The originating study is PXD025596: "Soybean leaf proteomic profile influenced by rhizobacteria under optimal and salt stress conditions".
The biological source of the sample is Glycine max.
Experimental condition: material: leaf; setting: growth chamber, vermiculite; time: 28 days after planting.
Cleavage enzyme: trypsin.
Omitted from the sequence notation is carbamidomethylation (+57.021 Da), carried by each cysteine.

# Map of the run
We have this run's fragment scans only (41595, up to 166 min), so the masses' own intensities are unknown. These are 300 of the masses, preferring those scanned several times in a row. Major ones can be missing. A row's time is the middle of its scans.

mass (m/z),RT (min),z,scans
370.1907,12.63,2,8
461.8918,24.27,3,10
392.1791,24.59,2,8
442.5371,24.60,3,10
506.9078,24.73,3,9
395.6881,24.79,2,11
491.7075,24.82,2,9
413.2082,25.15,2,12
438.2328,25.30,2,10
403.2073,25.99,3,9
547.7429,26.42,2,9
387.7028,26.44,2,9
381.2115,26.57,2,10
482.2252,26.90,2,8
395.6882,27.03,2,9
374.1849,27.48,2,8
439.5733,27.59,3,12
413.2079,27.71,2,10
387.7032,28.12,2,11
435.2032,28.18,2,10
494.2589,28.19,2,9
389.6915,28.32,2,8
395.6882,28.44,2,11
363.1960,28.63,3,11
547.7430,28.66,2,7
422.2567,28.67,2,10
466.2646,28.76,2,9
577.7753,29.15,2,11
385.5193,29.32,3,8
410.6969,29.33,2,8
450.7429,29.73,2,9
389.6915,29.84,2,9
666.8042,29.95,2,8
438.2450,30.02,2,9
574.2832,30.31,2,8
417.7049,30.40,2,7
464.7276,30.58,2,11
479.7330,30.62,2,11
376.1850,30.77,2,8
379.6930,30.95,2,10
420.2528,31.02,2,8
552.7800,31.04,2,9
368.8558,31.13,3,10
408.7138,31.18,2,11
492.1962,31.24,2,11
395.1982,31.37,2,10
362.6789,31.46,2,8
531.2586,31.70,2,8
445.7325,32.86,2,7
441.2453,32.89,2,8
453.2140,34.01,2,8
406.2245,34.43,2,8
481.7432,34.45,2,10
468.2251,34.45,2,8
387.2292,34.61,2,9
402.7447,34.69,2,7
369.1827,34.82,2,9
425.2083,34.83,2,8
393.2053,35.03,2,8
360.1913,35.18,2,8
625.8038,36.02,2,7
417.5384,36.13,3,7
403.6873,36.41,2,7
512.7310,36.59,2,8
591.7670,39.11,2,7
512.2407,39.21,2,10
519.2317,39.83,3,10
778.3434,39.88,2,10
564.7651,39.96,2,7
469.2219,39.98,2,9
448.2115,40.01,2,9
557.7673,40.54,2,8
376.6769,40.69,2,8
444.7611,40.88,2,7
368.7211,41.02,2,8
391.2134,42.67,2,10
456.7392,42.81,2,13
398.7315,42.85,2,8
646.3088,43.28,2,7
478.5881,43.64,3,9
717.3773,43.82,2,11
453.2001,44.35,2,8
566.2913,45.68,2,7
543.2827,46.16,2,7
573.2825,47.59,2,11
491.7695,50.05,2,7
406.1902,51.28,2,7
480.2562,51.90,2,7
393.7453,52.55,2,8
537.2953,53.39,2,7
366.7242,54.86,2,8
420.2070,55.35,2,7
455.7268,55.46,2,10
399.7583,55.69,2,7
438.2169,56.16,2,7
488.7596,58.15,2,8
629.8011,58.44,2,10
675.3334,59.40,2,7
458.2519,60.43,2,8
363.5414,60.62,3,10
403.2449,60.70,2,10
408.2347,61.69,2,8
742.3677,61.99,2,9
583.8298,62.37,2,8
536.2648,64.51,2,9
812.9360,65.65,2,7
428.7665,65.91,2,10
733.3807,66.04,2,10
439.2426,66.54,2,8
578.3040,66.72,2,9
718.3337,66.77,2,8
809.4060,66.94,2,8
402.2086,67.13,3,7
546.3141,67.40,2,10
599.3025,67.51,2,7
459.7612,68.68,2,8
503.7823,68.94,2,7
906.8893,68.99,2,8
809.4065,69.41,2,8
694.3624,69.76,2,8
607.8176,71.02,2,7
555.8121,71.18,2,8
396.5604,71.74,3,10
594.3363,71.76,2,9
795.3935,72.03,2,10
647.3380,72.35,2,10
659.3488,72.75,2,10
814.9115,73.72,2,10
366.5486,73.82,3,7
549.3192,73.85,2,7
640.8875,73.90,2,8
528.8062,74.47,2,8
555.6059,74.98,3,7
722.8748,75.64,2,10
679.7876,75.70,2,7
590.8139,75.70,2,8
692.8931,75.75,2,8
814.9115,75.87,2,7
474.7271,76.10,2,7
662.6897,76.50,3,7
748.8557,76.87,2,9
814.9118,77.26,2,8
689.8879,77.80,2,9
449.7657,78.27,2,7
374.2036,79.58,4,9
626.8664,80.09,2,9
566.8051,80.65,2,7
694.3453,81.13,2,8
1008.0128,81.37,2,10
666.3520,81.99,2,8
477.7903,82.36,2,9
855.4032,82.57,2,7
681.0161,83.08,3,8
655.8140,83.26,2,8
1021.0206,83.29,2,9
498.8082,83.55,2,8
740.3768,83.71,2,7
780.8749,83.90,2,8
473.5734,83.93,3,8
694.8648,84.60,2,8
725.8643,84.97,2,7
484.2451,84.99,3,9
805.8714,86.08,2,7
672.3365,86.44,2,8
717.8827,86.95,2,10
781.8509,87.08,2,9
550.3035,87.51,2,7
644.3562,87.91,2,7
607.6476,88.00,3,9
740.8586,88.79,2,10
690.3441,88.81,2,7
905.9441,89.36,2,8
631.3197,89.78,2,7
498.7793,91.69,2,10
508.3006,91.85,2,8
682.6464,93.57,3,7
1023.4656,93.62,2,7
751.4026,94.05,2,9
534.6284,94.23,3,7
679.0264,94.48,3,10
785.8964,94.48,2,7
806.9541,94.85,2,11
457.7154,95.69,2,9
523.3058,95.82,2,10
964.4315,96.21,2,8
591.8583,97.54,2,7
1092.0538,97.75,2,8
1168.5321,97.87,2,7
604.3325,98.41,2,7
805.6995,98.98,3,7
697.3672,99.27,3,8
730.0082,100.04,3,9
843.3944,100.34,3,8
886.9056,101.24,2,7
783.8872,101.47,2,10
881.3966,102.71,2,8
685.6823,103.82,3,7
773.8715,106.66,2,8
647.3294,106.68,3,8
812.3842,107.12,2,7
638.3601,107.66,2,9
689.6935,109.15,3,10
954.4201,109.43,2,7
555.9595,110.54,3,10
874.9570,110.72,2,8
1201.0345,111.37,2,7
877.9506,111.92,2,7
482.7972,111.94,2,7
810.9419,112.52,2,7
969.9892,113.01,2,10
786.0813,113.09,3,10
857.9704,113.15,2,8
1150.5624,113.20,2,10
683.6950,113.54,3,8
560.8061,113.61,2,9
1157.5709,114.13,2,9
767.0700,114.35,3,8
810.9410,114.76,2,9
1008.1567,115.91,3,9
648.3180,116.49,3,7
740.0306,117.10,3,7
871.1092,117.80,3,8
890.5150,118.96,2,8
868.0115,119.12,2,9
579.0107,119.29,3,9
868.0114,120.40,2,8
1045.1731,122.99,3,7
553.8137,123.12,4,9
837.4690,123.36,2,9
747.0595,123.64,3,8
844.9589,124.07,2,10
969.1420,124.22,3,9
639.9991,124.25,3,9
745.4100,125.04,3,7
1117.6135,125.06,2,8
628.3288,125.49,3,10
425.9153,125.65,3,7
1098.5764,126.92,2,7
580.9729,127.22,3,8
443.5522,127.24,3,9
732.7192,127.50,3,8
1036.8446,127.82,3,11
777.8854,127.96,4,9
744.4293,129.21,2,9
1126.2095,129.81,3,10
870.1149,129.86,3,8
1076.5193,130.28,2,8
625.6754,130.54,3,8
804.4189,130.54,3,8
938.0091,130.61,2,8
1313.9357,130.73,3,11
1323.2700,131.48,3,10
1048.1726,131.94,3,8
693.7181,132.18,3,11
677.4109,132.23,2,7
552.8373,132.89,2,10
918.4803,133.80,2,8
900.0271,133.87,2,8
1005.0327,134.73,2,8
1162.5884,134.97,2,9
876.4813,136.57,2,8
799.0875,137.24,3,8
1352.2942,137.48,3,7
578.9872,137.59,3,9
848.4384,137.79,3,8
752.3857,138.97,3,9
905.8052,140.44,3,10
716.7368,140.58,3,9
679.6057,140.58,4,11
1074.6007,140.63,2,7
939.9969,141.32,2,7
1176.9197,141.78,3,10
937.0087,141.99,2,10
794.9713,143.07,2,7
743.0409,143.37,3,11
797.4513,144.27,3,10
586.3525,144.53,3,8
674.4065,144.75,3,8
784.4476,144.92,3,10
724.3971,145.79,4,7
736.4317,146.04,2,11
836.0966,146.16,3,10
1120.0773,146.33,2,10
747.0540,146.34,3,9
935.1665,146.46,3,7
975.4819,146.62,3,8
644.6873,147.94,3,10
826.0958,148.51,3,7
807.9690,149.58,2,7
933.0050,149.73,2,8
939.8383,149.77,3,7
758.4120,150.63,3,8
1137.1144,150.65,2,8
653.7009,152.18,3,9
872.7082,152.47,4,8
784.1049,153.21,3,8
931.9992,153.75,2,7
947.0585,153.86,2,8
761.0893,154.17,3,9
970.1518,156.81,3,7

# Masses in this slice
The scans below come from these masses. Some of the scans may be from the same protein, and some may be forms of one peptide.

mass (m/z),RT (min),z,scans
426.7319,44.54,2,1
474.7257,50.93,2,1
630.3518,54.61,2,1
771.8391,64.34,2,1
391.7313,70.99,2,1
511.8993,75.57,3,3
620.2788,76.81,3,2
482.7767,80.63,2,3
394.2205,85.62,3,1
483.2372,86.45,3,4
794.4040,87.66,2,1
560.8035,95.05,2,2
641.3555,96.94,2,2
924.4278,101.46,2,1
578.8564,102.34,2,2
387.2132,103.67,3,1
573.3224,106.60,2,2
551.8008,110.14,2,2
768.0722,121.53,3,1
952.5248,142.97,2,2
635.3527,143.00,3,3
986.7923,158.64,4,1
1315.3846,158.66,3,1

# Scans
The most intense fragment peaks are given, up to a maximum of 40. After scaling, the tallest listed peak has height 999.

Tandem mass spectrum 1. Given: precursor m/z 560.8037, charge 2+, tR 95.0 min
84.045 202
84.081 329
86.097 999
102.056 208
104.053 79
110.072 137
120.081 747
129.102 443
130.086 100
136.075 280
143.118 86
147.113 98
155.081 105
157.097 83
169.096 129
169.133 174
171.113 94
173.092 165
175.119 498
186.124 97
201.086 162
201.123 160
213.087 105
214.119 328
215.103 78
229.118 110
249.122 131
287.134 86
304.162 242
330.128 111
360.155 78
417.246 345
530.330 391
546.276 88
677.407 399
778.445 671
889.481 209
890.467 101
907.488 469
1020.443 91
Peak assignments: imm. L/I 86.10 | imm. F 120.08 | y6 778.45 | y1 175.12 | y7 907.49 | internal GV-CO 129.10 | y4 530.33 | y3 417.25 | b3 214.12 | y2 304.16 | y7-H2O 889.48 | imm. E 102.06 | imm. E-H2O 84.05 | internal VE-CO 201.12 | internal TF 249.12 | internal VE 229.12 | y7-NH3 890.47 | a3 186.12 | y2-NH3 287.13 | internal GV 157.10
Likeliest peptide: GGVETFLIER (0.99)

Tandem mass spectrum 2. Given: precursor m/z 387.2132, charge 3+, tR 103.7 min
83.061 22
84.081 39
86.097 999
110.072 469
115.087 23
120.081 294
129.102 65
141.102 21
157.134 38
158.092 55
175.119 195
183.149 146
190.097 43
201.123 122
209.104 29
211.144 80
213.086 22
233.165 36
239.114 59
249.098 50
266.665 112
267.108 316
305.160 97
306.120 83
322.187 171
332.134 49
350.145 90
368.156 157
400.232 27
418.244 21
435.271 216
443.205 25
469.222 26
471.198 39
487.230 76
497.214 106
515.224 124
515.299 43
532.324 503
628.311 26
Peak assignments: imm. L/I 86.10 | y4 532.32 | imm. H 110.07 | b2 267.11 | imm. F 120.08 | y3 435.27 | y1 175.12 | y2 322.19 | b3 368.16 | internal LP-CO 183.15 | b4 515.22 | y4²⁺ 266.67 | b4-H2O 497.21 | y2-NH3 305.16 | b3-H2O 350.15 | internal LP 211.14 | a4 487.23 | a2 239.11 | y1-NH3 158.09 | b2-H2O 249.10 | y4-NH3 515.30 | b5 628.31 | y3-NH3 418.24
Likeliest peptide: HETFLPLFR (0.99)

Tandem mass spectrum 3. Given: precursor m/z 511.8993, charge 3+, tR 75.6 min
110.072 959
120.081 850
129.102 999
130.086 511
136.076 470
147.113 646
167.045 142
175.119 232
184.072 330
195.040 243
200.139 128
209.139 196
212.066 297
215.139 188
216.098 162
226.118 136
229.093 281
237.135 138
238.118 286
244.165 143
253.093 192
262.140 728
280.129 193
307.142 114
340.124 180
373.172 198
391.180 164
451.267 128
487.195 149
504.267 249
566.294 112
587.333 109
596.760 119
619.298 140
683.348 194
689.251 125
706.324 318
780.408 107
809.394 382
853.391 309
Peak assignments: y1-H2O 129.10 | imm. H 110.07 | imm. F 120.08 | y2 262.14 | y1 147.11 | y1-NH3 130.09 | y6 706.32 | y7 853.39 | b2-NH3 212.07 | b2 229.09 | y4 504.27 | y3-H2O 373.17 | internal DH 253.09 | internal SDH 340.12 | y3 391.18 | internal SDHF 487.20 | y5 619.30 | y10²⁺ 596.76
Likeliest peptide: NNLSDHFSDLEDK (0.99)

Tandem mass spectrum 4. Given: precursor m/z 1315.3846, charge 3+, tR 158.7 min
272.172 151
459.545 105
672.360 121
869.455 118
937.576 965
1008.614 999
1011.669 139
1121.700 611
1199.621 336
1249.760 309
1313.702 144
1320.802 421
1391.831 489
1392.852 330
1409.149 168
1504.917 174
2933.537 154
Peak assignments: y10 1008.61 | y9 937.58 | y11 1121.70 | y14 1391.83 | y13 1320.80 | b11 1199.62 | y12 1249.76 | y15 1504.92 | y2 272.17 | b6 672.36
Likeliest peptide: LLSDKDPSETIIGSDGPSLVQTWLAAQLAPLATLGLPR (0.90)

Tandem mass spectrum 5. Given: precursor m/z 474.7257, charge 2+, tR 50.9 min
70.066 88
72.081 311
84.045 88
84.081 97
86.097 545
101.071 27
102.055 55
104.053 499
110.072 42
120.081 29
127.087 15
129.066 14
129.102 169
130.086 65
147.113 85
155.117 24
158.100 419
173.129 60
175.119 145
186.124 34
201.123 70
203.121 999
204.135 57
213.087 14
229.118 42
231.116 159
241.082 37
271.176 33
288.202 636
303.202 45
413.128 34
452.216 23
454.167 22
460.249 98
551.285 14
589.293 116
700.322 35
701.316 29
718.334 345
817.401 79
Peak assignments: a2 203.12 | y2 288.20 | imm. L/I 86.10 | imm. M 104.05 | y6 718.33 | imm. V 72.08 | b2 231.12 | y1 175.12 | y5 589.29 | y4 460.25 | imm. E-H2O 84.05 | y7 817.40 | internal VE-CO 201.12 | imm. E 102.06 | internal VE 229.12 | y6-H2O 700.32 | y2-NH3 271.18
Likeliest peptide: MVEEGDLR (0.99)

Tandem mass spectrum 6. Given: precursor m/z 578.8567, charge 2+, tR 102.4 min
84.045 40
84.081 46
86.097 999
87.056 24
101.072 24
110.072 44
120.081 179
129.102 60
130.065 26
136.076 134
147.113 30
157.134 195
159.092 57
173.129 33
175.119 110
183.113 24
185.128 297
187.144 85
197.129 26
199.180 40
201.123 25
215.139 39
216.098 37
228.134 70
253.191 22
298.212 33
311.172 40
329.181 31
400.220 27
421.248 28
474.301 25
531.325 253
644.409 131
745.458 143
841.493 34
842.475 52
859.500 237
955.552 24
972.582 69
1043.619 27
Peak assignments: imm. L/I 86.10 | b2 185.13 | y5 531.33 | y8 859.50 | a2 157.13 | y7 745.46 | y6 644.41 | y1 175.12 | internal TI-CO 187.14 | internal IN 228.13 | y9 972.58 | y8-NH3 842.48 | internal INT-H2O 311.17 | internal TI 215.14 | internal NT 216.10 | y8-H2O 841.49 | internal SL-CO 173.13 | b3 298.21 | internal INT 329.18 | y8-H2O²⁺ 421.25 | y10 1043.62 | internal AINT 400.22 | internal TI-H2O 197.13 | internal SL 201.12 | y4 474.30 | internal SL-H2O 183.11 | y9-NH3 955.55 | imm. N 87.06
Likeliest peptide: LAINTIGSLVR (0.99)

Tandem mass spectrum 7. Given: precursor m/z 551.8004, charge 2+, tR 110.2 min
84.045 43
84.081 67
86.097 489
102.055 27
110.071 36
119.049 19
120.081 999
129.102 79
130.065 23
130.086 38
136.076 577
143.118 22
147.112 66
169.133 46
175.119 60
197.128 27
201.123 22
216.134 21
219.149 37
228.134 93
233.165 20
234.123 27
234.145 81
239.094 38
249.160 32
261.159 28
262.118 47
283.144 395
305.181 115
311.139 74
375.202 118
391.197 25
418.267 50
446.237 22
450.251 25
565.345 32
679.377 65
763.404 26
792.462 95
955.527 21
Peak assignments: imm. F 120.08 | imm. Y 136.08 | imm. L/I 86.10 | a2 283.14 | internal LNF 375.20 | y3 305.18 | y7 792.46 | internal LN 228.13 | y2 234.15 | y1-H2O 129.10 | b2 311.14 | imm. K-NH3 84.08 | y1 147.11 | y6 679.38 | y4 418.27 | internal NF 262.12 | y1-NH3 130.09 | internal FL 261.16 | internal NF-CO 234.12 | internal YLN 391.20 | internal NFLA 446.24 | y4-NH3²⁺ 201.12 | y8 955.53 | y2-H2O 216.13 | internal FL-CO 233.17
Likeliest peptide: FYLNFLASK (0.99)

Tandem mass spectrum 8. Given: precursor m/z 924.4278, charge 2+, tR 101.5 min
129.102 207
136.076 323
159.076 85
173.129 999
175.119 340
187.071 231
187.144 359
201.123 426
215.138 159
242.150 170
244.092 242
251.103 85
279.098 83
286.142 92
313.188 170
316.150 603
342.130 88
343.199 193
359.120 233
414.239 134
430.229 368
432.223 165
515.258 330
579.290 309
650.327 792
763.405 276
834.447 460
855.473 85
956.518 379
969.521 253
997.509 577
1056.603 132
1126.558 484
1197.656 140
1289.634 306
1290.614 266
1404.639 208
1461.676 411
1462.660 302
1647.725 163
Peak assignments: a2 173.13 | y5 650.33 | b3 316.15 | y8 997.51 | y9 1126.56 | y7 834.45 | b2 201.12 | y12 1461.68 | y1 175.12 | imm. Y 136.08 | y4 579.29 | y10 1289.63 | y6 763.41 | internal DAG 244.09 | internal DAGD 359.12 | internal DA 187.07 | y11 1404.64 | y3 432.22 | y14 1647.73 | internal DA-CO 159.08 | internal DY-CO 251.10 | internal DY 279.10
Likeliest peptide: SIDAGDYEYAIAFQER (0.99)

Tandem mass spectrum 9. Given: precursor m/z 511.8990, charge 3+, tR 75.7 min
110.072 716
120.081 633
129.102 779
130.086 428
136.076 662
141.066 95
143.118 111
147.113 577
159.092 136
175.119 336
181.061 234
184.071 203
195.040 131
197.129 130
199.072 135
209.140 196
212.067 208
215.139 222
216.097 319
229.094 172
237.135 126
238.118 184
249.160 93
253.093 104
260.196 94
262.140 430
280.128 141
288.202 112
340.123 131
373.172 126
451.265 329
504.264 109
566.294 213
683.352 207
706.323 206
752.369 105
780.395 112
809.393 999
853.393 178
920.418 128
Same precursor as scan 3 and at about the same time. Shared peaks include scan 3's b2, y1, y2, y4, y6 and y7.
Peak assignments: y1-H2O 129.10 | imm. H 110.07 | imm. F 120.08 | y1 147.11 | y2 262.14 | y1-NH3 130.09 | b2-NH3 212.07 | y6 706.32 | y7 853.39 | b2 229.09 | internal SDH 340.12 | y3-H2O 373.17 | y4 504.26
Likeliest peptide: NNLSDHFSDLEDK (0.99)
Probable second peptide in the scan: SQGWDYIR [z=2] - y1 175.12 | b2 216.10 | y2 288.20 | y3 451.27 | y4 566.29 | y5 752.37 | y6 809.39

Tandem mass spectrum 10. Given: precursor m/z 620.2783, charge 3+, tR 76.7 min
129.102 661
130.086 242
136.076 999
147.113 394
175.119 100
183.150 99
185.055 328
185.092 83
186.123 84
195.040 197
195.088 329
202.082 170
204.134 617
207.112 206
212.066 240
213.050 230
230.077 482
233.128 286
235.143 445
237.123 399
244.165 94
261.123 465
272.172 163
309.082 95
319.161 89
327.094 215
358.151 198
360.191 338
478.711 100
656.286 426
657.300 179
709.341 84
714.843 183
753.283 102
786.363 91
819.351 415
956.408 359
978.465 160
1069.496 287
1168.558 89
Peak assignments: imm. Y 136.08 | y1-H2O 129.10 | y2 204.13 | b2 230.08 | internal PY 261.12 | y6 656.29 | y7 819.35 | y1 147.11 | y8 956.41 | internal PYV 360.19 | y9 1069.50 | internal PY-CO 233.13 | y1-NH3 130.09 | b2-H2O 212.07 | b2-NH3 213.05 | b3-NH3 327.09 | y12²⁺ 714.84 | a2 202.08 | y8²⁺ 478.71 | y3 319.16 | y10 1168.56 | y2-H2O 186.12 | internal SP 185.09
Likeliest peptide: DNNSPYVLHYSSYDGK (0.99)

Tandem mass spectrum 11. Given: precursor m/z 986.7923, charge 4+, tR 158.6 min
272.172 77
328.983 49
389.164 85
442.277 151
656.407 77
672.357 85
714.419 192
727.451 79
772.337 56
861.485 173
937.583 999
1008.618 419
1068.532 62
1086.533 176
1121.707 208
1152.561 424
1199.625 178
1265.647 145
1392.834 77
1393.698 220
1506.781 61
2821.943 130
The same neutral mass as scan 4, at another charge and at about the same time. Recurring here: that scan's b6, b11, y2, y9, y10 and y11.
Peak assignments: y9 937.58 | y10 1008.62 | y11 1121.71 | b11 1199.63 | b10 1086.53 | y4 442.28 | b6 672.36 | y7 727.45 | y6 656.41 | y2 272.17 | b10-H2O 1068.53
Likeliest peptide: LLSDKDPSETIIGSDGPSLVQTWLAAQLAPLATLGLPR (0.90)

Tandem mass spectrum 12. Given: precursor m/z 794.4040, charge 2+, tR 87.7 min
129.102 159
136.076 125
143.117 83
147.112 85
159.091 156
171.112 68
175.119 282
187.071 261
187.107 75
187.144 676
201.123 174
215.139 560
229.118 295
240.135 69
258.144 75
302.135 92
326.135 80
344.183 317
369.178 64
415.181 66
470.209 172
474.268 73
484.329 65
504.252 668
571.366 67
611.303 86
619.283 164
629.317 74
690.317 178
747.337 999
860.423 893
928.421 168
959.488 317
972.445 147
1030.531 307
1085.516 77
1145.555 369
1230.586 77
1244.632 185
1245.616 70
Peak assignments: y8 747.34 | y9 860.42 | a2 187.14 | y5 504.25 | b2 215.14 | y12 1145.56 | b3 344.18 | y10 959.49 | y11 1030.53 | internal EV 229.12 | y1 175.12 | internal DA 187.07 | y13 1244.63 | y7 690.32 | internal EV-CO 201.12 | y6 619.28 | b6-H2O 611.30 | internal AV-CO 143.12 | b6 629.32 | internal AV 171.11 | internal EVDA 415.18
Likeliest peptide: TLEVDAVIGADGANSR (0.99)

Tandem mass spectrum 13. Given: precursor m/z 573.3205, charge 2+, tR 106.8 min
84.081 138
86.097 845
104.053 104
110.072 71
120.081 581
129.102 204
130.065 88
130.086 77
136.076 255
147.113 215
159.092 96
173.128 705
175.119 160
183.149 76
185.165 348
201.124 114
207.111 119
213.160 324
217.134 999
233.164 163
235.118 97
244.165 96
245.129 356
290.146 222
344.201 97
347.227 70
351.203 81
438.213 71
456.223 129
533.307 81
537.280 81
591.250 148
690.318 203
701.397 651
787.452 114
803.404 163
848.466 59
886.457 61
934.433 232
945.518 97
Peak assignments: internal PF-CO 217.13 | imm. L/I 86.10 | a2 173.13 | y6 701.40 | imm. F 120.08 | internal PF 245.13 | y1 147.11 | y1-H2O 129.10 | imm. K-NH3 84.08 | internal PAWT 456.22 | b2 201.12 | y8 945.52 | imm. W 159.09 | y4 533.31 | y6²⁺ 351.20 | y1-NH3 130.09 | y3 347.23 | y7 848.47
Likeliest peptide: SIPFPAWTVK (0.99)
Probable second peptide in the scan: VLMLVWDDR [z=2] - y1 175.12 | b2 213.16 | y2 290.15 | b3 344.20 | y4 591.25 | y5 690.32 | y6 803.40

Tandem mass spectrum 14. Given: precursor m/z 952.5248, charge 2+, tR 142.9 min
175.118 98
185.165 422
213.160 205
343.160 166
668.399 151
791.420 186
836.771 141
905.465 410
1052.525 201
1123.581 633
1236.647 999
Peak assignments: y10 1236.65 | y9 1123.58 | a2 185.17 | y7 905.47 | b2 213.16 | y8 1052.53 | y6 791.42 | internal VEN 343.16 | b6 668.40 | y1 175.12
Likeliest peptide: LVVENILAFNPSFWVR (0.90)

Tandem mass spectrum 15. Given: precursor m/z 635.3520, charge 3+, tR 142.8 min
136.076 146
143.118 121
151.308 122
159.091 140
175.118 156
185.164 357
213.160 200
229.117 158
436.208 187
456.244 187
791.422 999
The same neutral mass as scan 14, at another charge and at about the same time. Recurring here: scan 14's b2, y1 and y6.
Peak assignments: y6 791.42 | a2 185.16 | b2 213.16 | internal VENI 456.24 | internal VE 229.12 | y1 175.12 | imm. W 159.09
Likeliest peptide: LVVENILAFNPSFWVR (0.60); else something unlisted (0.40)

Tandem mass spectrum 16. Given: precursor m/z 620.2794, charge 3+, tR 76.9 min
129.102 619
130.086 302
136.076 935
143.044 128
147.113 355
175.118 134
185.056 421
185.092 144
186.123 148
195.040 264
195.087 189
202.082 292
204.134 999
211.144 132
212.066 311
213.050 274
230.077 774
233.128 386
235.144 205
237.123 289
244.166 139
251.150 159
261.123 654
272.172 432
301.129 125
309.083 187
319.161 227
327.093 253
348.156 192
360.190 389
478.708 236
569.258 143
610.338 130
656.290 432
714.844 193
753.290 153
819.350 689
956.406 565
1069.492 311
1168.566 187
Same precursor as scan 10 and at about the same time. Recurring here: that scan's y3, y6, y7, y8, y8²⁺, y9, y10 and y12²⁺.
Peak assignments: y2 204.13 | imm. Y 136.08 | b2 230.08 | y7 819.35 | internal PY 261.12 | y1-H2O 129.10 | y8 956.41 | y6 656.29 | internal PYV 360.19 | internal PY-CO 233.13 | y1 147.11 | y9 1069.49 | b2-H2O 212.07 | y1-NH3 130.09 | a2 202.08 | b2-NH3 213.05 | b3-NH3 327.09 | y8²⁺ 478.71 | y3 319.16 | y12²⁺ 714.84 | internal SPY 348.16 | y10 1168.57 | internal LH 251.15 | y2-H2O 186.12 | internal SP 185.09 | y5 569.26 | internal PYVLH 610.34 | internal HY 301.13
Likeliest peptide: DNNSPYVLHYSSYDGK (0.99)

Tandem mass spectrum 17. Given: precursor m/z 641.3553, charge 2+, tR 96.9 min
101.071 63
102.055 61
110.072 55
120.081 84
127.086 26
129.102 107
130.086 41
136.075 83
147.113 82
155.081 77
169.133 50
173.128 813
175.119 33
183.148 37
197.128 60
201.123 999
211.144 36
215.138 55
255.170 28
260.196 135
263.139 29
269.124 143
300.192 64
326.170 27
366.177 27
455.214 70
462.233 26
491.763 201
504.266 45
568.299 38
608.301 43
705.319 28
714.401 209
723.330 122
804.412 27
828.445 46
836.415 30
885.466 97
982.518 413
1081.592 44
Peak assignments: b2 201.12 | a2 173.13 | y9 982.52 | y6 714.40 | y9²⁺ 491.76 | internal PGN 269.12 | y2 260.20 | y1-H2O 129.10 | y8 885.47 | y1 147.11 | internal PG 155.08 | internal PLED 455.21 | b3 300.19 | imm. E 102.06 | internal VP 197.13 | internal VP-CO 169.13 | y7 828.45 | y4 504.27 | y10 1081.59 | internal PGNPLE 608.30 | y1-NH3 130.09 | internal PLEDL 568.30 | internal PL-CO 183.15 | internal PL 211.14 | internal PGNP 366.18 | internal PG-CO 127.09
Likeliest peptide: TVVPGNPLEDLK (0.99)

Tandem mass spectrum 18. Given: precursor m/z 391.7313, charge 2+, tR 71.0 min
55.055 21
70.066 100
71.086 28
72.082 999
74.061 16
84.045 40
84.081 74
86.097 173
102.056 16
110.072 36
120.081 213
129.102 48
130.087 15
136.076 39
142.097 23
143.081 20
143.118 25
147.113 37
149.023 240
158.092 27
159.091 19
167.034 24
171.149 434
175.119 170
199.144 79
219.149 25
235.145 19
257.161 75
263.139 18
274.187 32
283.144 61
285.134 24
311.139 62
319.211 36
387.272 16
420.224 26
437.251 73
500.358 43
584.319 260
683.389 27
Peak assignments: imm. V 72.08 | a2 171.15 | y5 584.32 | b2 199.14 | imm. K-NH3 84.08 | y1-H2O 129.10 | y1 147.11 | imm. H 110.07 | y6 683.39 | y4²⁺ 235.15 | y1-NH3 130.09
Likeliest peptide: VVDHKGK (0.45); else something unlisted (0.55)

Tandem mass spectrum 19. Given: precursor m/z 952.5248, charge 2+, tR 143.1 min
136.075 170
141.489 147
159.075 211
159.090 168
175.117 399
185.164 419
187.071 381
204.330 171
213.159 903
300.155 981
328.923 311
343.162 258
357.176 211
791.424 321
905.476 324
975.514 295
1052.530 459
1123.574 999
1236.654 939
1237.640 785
Same precursor as scan 14 and at about the same time. Shared peaks include that scan's b2, y1, y6, y7, y8, y9 and y10.
Peak assignments: y9 1123.57 | y10 1236.65 | b2 213.16 | y8 1052.53 | a2 185.16 | y1 175.12 | y7 905.48 | y6 791.42 | internal VEN 343.16 | internal ENI 357.18 | imm. W 159.09
Likeliest peptide: LVVENILAFNPSFWVR (0.90)

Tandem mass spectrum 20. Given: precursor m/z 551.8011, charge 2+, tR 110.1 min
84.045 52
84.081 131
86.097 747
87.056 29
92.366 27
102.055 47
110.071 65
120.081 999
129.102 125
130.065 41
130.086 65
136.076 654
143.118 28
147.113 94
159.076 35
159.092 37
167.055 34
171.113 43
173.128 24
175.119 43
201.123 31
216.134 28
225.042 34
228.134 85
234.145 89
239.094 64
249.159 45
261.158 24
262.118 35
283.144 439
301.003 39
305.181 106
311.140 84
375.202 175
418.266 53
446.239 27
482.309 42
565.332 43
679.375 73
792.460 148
Same precursor as scan 7 and at about the same time. Recurring here: that scan's b2, y1, y2, y3, y4, y6 and y7.
Peak assignments: imm. F 120.08 | imm. L/I 86.10 | imm. Y 136.08 | a2 283.14 | internal LNF 375.20 | y7 792.46 | imm. K-NH3 84.08 | y1-H2O 129.10 | y3 305.18 | y1 147.11 | y2 234.15 | internal LN 228.13 | b2 311.14 | y6 679.38 | y1-NH3 130.09 | y4 418.27 | y5 565.33 | internal NF 262.12 | internal AS 159.08 | y4-NH3²⁺ 201.12 | imm. N 87.06 | y2-H2O 216.13 | internal NFLA 446.24 | internal FL 261.16
Likeliest peptide: FYLNFLASK (0.99)

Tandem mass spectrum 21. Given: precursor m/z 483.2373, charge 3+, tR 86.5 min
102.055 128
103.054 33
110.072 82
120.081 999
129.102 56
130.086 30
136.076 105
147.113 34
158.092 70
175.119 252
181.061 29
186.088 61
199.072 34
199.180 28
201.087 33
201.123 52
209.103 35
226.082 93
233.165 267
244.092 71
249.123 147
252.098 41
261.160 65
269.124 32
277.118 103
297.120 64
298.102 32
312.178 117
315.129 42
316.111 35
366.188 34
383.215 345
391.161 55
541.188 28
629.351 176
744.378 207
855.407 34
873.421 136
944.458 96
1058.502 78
Peak assignments: imm. F 120.08 | y3 383.22 | a2 233.17 | y1 175.12 | y6 744.38 | y5 629.35 | internal FE-CO 249.12 | y7 873.42 | imm. E 102.06 | y2 312.18 | internal FE 277.12 | y8 944.46 | internal EN-H2O 226.08 | imm. H 110.07 | y9 1058.50 | internal EN 244.09 | y1-NH3 158.09 | b2 261.16 | internal ENA-H2O 297.12 | internal NA 186.09 | internal FEN 391.16 | internal ENA 315.13 | internal AH 209.10 | y3-NH3 366.19 | y7-H2O 855.41 | internal AE 201.09
Likeliest peptide: IFENAEDFVAHR (0.99)

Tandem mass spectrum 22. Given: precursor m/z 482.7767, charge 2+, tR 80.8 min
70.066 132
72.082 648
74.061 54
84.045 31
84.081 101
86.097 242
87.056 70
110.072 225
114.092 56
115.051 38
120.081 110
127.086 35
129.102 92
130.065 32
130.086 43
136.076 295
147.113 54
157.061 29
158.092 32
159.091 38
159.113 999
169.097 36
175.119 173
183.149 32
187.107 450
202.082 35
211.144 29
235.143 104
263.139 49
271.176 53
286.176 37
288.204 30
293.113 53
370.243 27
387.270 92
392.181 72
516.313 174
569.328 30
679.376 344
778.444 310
Peak assignments: a2 159.11 | imm. V 72.08 | b2 187.11 | y5 679.38 | y6 778.44 | imm. Y 136.08 | imm. L/I 86.10 | y4 516.31 | y1 175.12 | internal VY-CO 235.14 | y3 387.27 | internal VYE 392.18 | y2-NH3 271.18 | internal YE 293.11 | internal VY 263.14 | b3 286.18 | b2-H2O 169.10 | y1-NH3 158.09 | imm. E-H2O 84.05 | y2 288.20 | y3-NH3 370.24
Likeliest peptide: SVVYEVLR (0.99)

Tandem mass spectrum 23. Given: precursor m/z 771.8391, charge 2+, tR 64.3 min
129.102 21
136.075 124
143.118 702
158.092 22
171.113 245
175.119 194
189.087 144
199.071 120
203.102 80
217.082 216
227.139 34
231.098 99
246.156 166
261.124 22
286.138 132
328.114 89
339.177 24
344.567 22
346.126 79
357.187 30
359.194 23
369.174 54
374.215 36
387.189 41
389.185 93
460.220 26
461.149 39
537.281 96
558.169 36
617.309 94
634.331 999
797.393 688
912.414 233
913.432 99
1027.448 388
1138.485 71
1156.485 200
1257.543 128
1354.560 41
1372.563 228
Peak assignments: y5 634.33 | a2 143.12 | y6 797.39 | y8 1027.45 | b2 171.11 | y7 912.41 | y11 1372.56 | internal DT 217.08 | y9 1156.49 | y1 175.12 | y2 246.16 | internal DT-CO 189.09 | b3 286.14 | y10 1257.54 | imm. Y 136.08 | internal DT-H2O 199.07 | internal TE 231.10 | y4 537.28 | y5-NH3 617.31 | internal PYQ 389.19 | internal DTE-H2O 328.11 | internal TE-CO 203.10 | internal DTE 346.13 | y9-H2O 1138.49 | b4-H2O 369.17 | y11-H2O 1354.56 | b4 387.19 | internal DTED 461.15 | y3 374.22 | y3-NH3 357.19 | internal PYQA 460.22 | a4 359.19 | y1-NH3 158.09 | internal YP 261.12
Likeliest peptide: GIDTEDDYPYQAR (0.99)

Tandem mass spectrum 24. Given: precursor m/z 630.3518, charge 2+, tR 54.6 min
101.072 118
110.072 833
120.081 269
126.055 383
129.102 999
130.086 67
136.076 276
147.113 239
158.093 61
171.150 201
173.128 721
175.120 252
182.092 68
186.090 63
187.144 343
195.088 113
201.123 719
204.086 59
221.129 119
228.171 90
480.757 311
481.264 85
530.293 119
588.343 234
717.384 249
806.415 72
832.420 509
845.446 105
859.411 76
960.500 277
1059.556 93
Peak assignments: a2 173.13 | b2 201.12 | y8 832.42 | y9²⁺ 480.76 | y9 960.50 | y1 175.12 | y7 717.38 | y6 588.34 | y10²⁺ 530.29 | internal VK 228.17 | y1-NH3 158.09
Likeliest peptide: TVVKDEGGVSLR (0.99)

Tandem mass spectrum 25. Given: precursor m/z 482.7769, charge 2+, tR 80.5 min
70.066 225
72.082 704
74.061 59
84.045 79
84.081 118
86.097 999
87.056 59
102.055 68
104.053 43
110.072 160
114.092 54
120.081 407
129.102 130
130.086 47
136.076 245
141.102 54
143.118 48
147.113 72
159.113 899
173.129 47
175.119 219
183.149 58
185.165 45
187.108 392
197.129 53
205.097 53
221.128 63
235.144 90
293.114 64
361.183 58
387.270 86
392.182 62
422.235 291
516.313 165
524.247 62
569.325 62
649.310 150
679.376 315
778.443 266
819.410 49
Same precursor as scan 22 and at about the same time. Recurring here: that scan's b2, y1, y3, y4, y5 and y6.
Peak assignments: imm. L/I 86.10 | a2 159.11 | imm. V 72.08 | b2 187.11 | y5 679.38 | y6 778.44 | imm. Y 136.08 | y1 175.12 | y4 516.31 | y3 387.27 | imm. E-H2O 84.05 | imm. E 102.06 | internal YE 293.11 | internal VYE 392.18
Likeliest peptide: SVVYEVLR (0.99)

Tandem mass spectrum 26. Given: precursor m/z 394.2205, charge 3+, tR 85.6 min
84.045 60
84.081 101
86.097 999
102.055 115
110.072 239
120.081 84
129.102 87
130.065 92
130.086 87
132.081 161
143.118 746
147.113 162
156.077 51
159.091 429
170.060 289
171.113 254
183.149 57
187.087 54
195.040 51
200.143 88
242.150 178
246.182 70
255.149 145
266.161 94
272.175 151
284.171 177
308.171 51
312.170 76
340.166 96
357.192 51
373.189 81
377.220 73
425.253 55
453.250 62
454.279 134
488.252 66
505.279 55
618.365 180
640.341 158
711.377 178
Peak assignments: imm. L/I 86.10 | internal LG-CO 143.12 | imm. W 159.09 | internal LG 171.11 | imm. H 110.07 | internal GLA 242.15 | y7 711.38 | y2 284.17 | y1 147.11 | y6 640.34 | a2 272.18 | y4 454.28 | imm. E 102.06 | imm. K-NH3 84.08 | y2-H2O 266.16 | y1-NH3 130.09 | y1-H2O 129.10 | imm. E-H2O 84.05 | b3 357.19 | internal GLH 308.17
Likeliest peptide: WLGLAGEGLHK (0.99)

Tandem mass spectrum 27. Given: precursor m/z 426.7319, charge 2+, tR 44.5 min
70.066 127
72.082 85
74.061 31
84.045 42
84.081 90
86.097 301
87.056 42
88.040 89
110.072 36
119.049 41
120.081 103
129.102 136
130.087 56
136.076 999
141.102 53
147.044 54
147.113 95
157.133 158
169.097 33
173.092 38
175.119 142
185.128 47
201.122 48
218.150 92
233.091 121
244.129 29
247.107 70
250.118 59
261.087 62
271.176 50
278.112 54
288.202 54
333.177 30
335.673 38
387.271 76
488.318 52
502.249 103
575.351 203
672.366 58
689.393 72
Peak assignments: imm. Y 136.08 | imm. L/I 86.10 | y5 575.35 | y1 175.12 | imm. V 72.08 | y3 387.27 | y6 689.39 | b2-NH3 261.09 | a2 250.12 | y6-NH3 672.37 | b2 278.11 | y2 288.20 | y4 488.32 | y2-NH3 271.18 | internal TV 201.12 | imm. N 87.06 | imm. T 74.06
Likeliest peptide: YNSTVIR (0.98)

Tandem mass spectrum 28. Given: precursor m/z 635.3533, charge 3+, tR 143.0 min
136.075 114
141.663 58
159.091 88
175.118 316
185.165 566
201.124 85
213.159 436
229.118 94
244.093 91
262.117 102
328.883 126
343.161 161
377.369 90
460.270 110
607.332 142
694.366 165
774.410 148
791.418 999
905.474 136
The same neutral mass as scan 14, in a different charge state and at about the same time. Shared peaks include that scan's b2, y1 and y6.
Peak assignments: y6 791.42 | a2 185.17 | b2 213.16 | y1 175.12 | y5 694.37 | internal VEN 343.16 | y4 607.33 | y3 460.27 | internal FN 262.12 | internal VE 229.12 | internal EN 244.09 | imm. W 159.09 | internal VE-CO 201.12
Likeliest peptide: LVVENILAFNPSFWVR (0.90)

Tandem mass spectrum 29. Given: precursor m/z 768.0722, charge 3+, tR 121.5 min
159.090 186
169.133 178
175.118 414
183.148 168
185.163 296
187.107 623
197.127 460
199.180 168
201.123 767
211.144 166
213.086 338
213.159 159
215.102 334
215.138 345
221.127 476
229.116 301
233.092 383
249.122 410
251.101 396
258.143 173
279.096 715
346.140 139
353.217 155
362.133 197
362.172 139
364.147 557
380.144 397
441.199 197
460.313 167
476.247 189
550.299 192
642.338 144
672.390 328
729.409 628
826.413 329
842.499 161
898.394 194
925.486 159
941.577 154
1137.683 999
Peak assignments: y11 1137.68 | b2 279.10 | y7 729.41 | internal DTF 364.15 | b3 380.14 | a2 251.10 | y6 672.39 | b3-H2O 362.13 | y4 460.31 | y8 842.50 | y9 941.58 | internal DTF-H2O 346.14
Likeliest peptide: YDTFTFDFKPVVLGPDVTIK (0.90)

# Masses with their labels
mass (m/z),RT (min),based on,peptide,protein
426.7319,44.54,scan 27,YNSTVIR,Uncharacterized protein (I1LJJ4)
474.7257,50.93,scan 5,MVEEGDLR,"Geranylgeranyl diphosphate reductase, chloroplastic (A0A0R0FAD6)"
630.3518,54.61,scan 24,TVVKDEGGVSLR,Uncharacterized protein (I1LJJ4)
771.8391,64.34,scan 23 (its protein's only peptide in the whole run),GIDTEDDYPYQAR,Uncharacterized protein (I1JT73) (rests on one peptide)
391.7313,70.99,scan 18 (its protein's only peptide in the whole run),VVDHKGK (only a guess),"C2H2-type domain-containing protein (A0A0R0E7W2), if the peptide is right (rests on one peptide)"
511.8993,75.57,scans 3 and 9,NNLSDHFSDLEDK,Uncharacterized protein (I1LJJ4)
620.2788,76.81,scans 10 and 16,DNNSPYVLHYSSYDGK,"Geranylgeranyl diphosphate reductase, chloroplastic (A0A0R0FAD6)"
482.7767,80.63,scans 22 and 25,SVVYEVLR,Uncharacterized protein (I1LJJ4)
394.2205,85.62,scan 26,WLGLAGEGLHK,Uncharacterized protein (I1LJJ4)
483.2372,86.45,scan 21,IFENAEDFVAHR,Uncharacterized protein (I1LJJ4)
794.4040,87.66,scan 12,TLEVDAVIGADGANSR,"Geranylgeranyl diphosphate reductase, chloroplastic (A0A0R0FAD6)"
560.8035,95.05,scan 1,GGVETFLIER,"Geranylgeranyl diphosphate reductase, chloroplastic (A0A0R0FAD6)"
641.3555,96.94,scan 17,TVVPGNPLEDLK,"Geranylgeranyl diphosphate reductase, chloroplastic (A0A0R0FAD6)"
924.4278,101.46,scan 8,SIDAGDYEYAIAFQER,"Geranylgeranyl diphosphate reductase, chloroplastic (A0A0R0FAD6)"
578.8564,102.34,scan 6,LAINTIGSLVR,"Geranylgeranyl diphosphate reductase, chloroplastic (A0A0R0FAD6)"
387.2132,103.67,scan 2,HETFLPLFR,Uncharacterized protein (I1LJJ4)
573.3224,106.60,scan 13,SIPFPAWTVK,Uncharacterized protein (I1LJJ4)
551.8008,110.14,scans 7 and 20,FYLNFLASK,Uncharacterized protein (I1LJJ4)
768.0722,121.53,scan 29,YDTFTFDFKPVVLGPDVTIK,Uncharacterized protein (I1LJJ4)
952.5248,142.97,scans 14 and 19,LVVENILAFNPSFWVR,WBb225L1.3
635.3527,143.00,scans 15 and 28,LVVENILAFNPSFWVR,WBb225L1.3
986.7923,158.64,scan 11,LLSDKDPSETIIGSDGPSLVQTWLAAQLAPLATLGLPR,Uncharacterized protein (I1LJJ4)
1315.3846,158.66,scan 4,LLSDKDPSETIIGSDGPSLVQTWLAAQLAPLATLGLPR,Uncharacterized protein (I1LJJ4)

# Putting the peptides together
- Scans 1, 5, 6, 8, 10, 12, 16 and 17: 7 peptides of Geranylgeranyl diphosphate reductase, chloroplastic (LOC100814603, A0A0R0FAD6). These scans cover residues 72-81, 173-188, 197-212, 216-231, 365-372 and 427-449 of its 462 residues.
- Scans 2, 3, 4, 7, 9, 11, 13, 20, 21, 22, 24, 25, 26, 27 and 29: 11 peptides of Uncharacterized protein (GLYMA_11G122700, I1LJJ4). These scans cover residues 48-54, 126-156, 181-218, 230-239, 296-306, 314-325, 335-342, 388-399 and 451-470 of its 478 residues.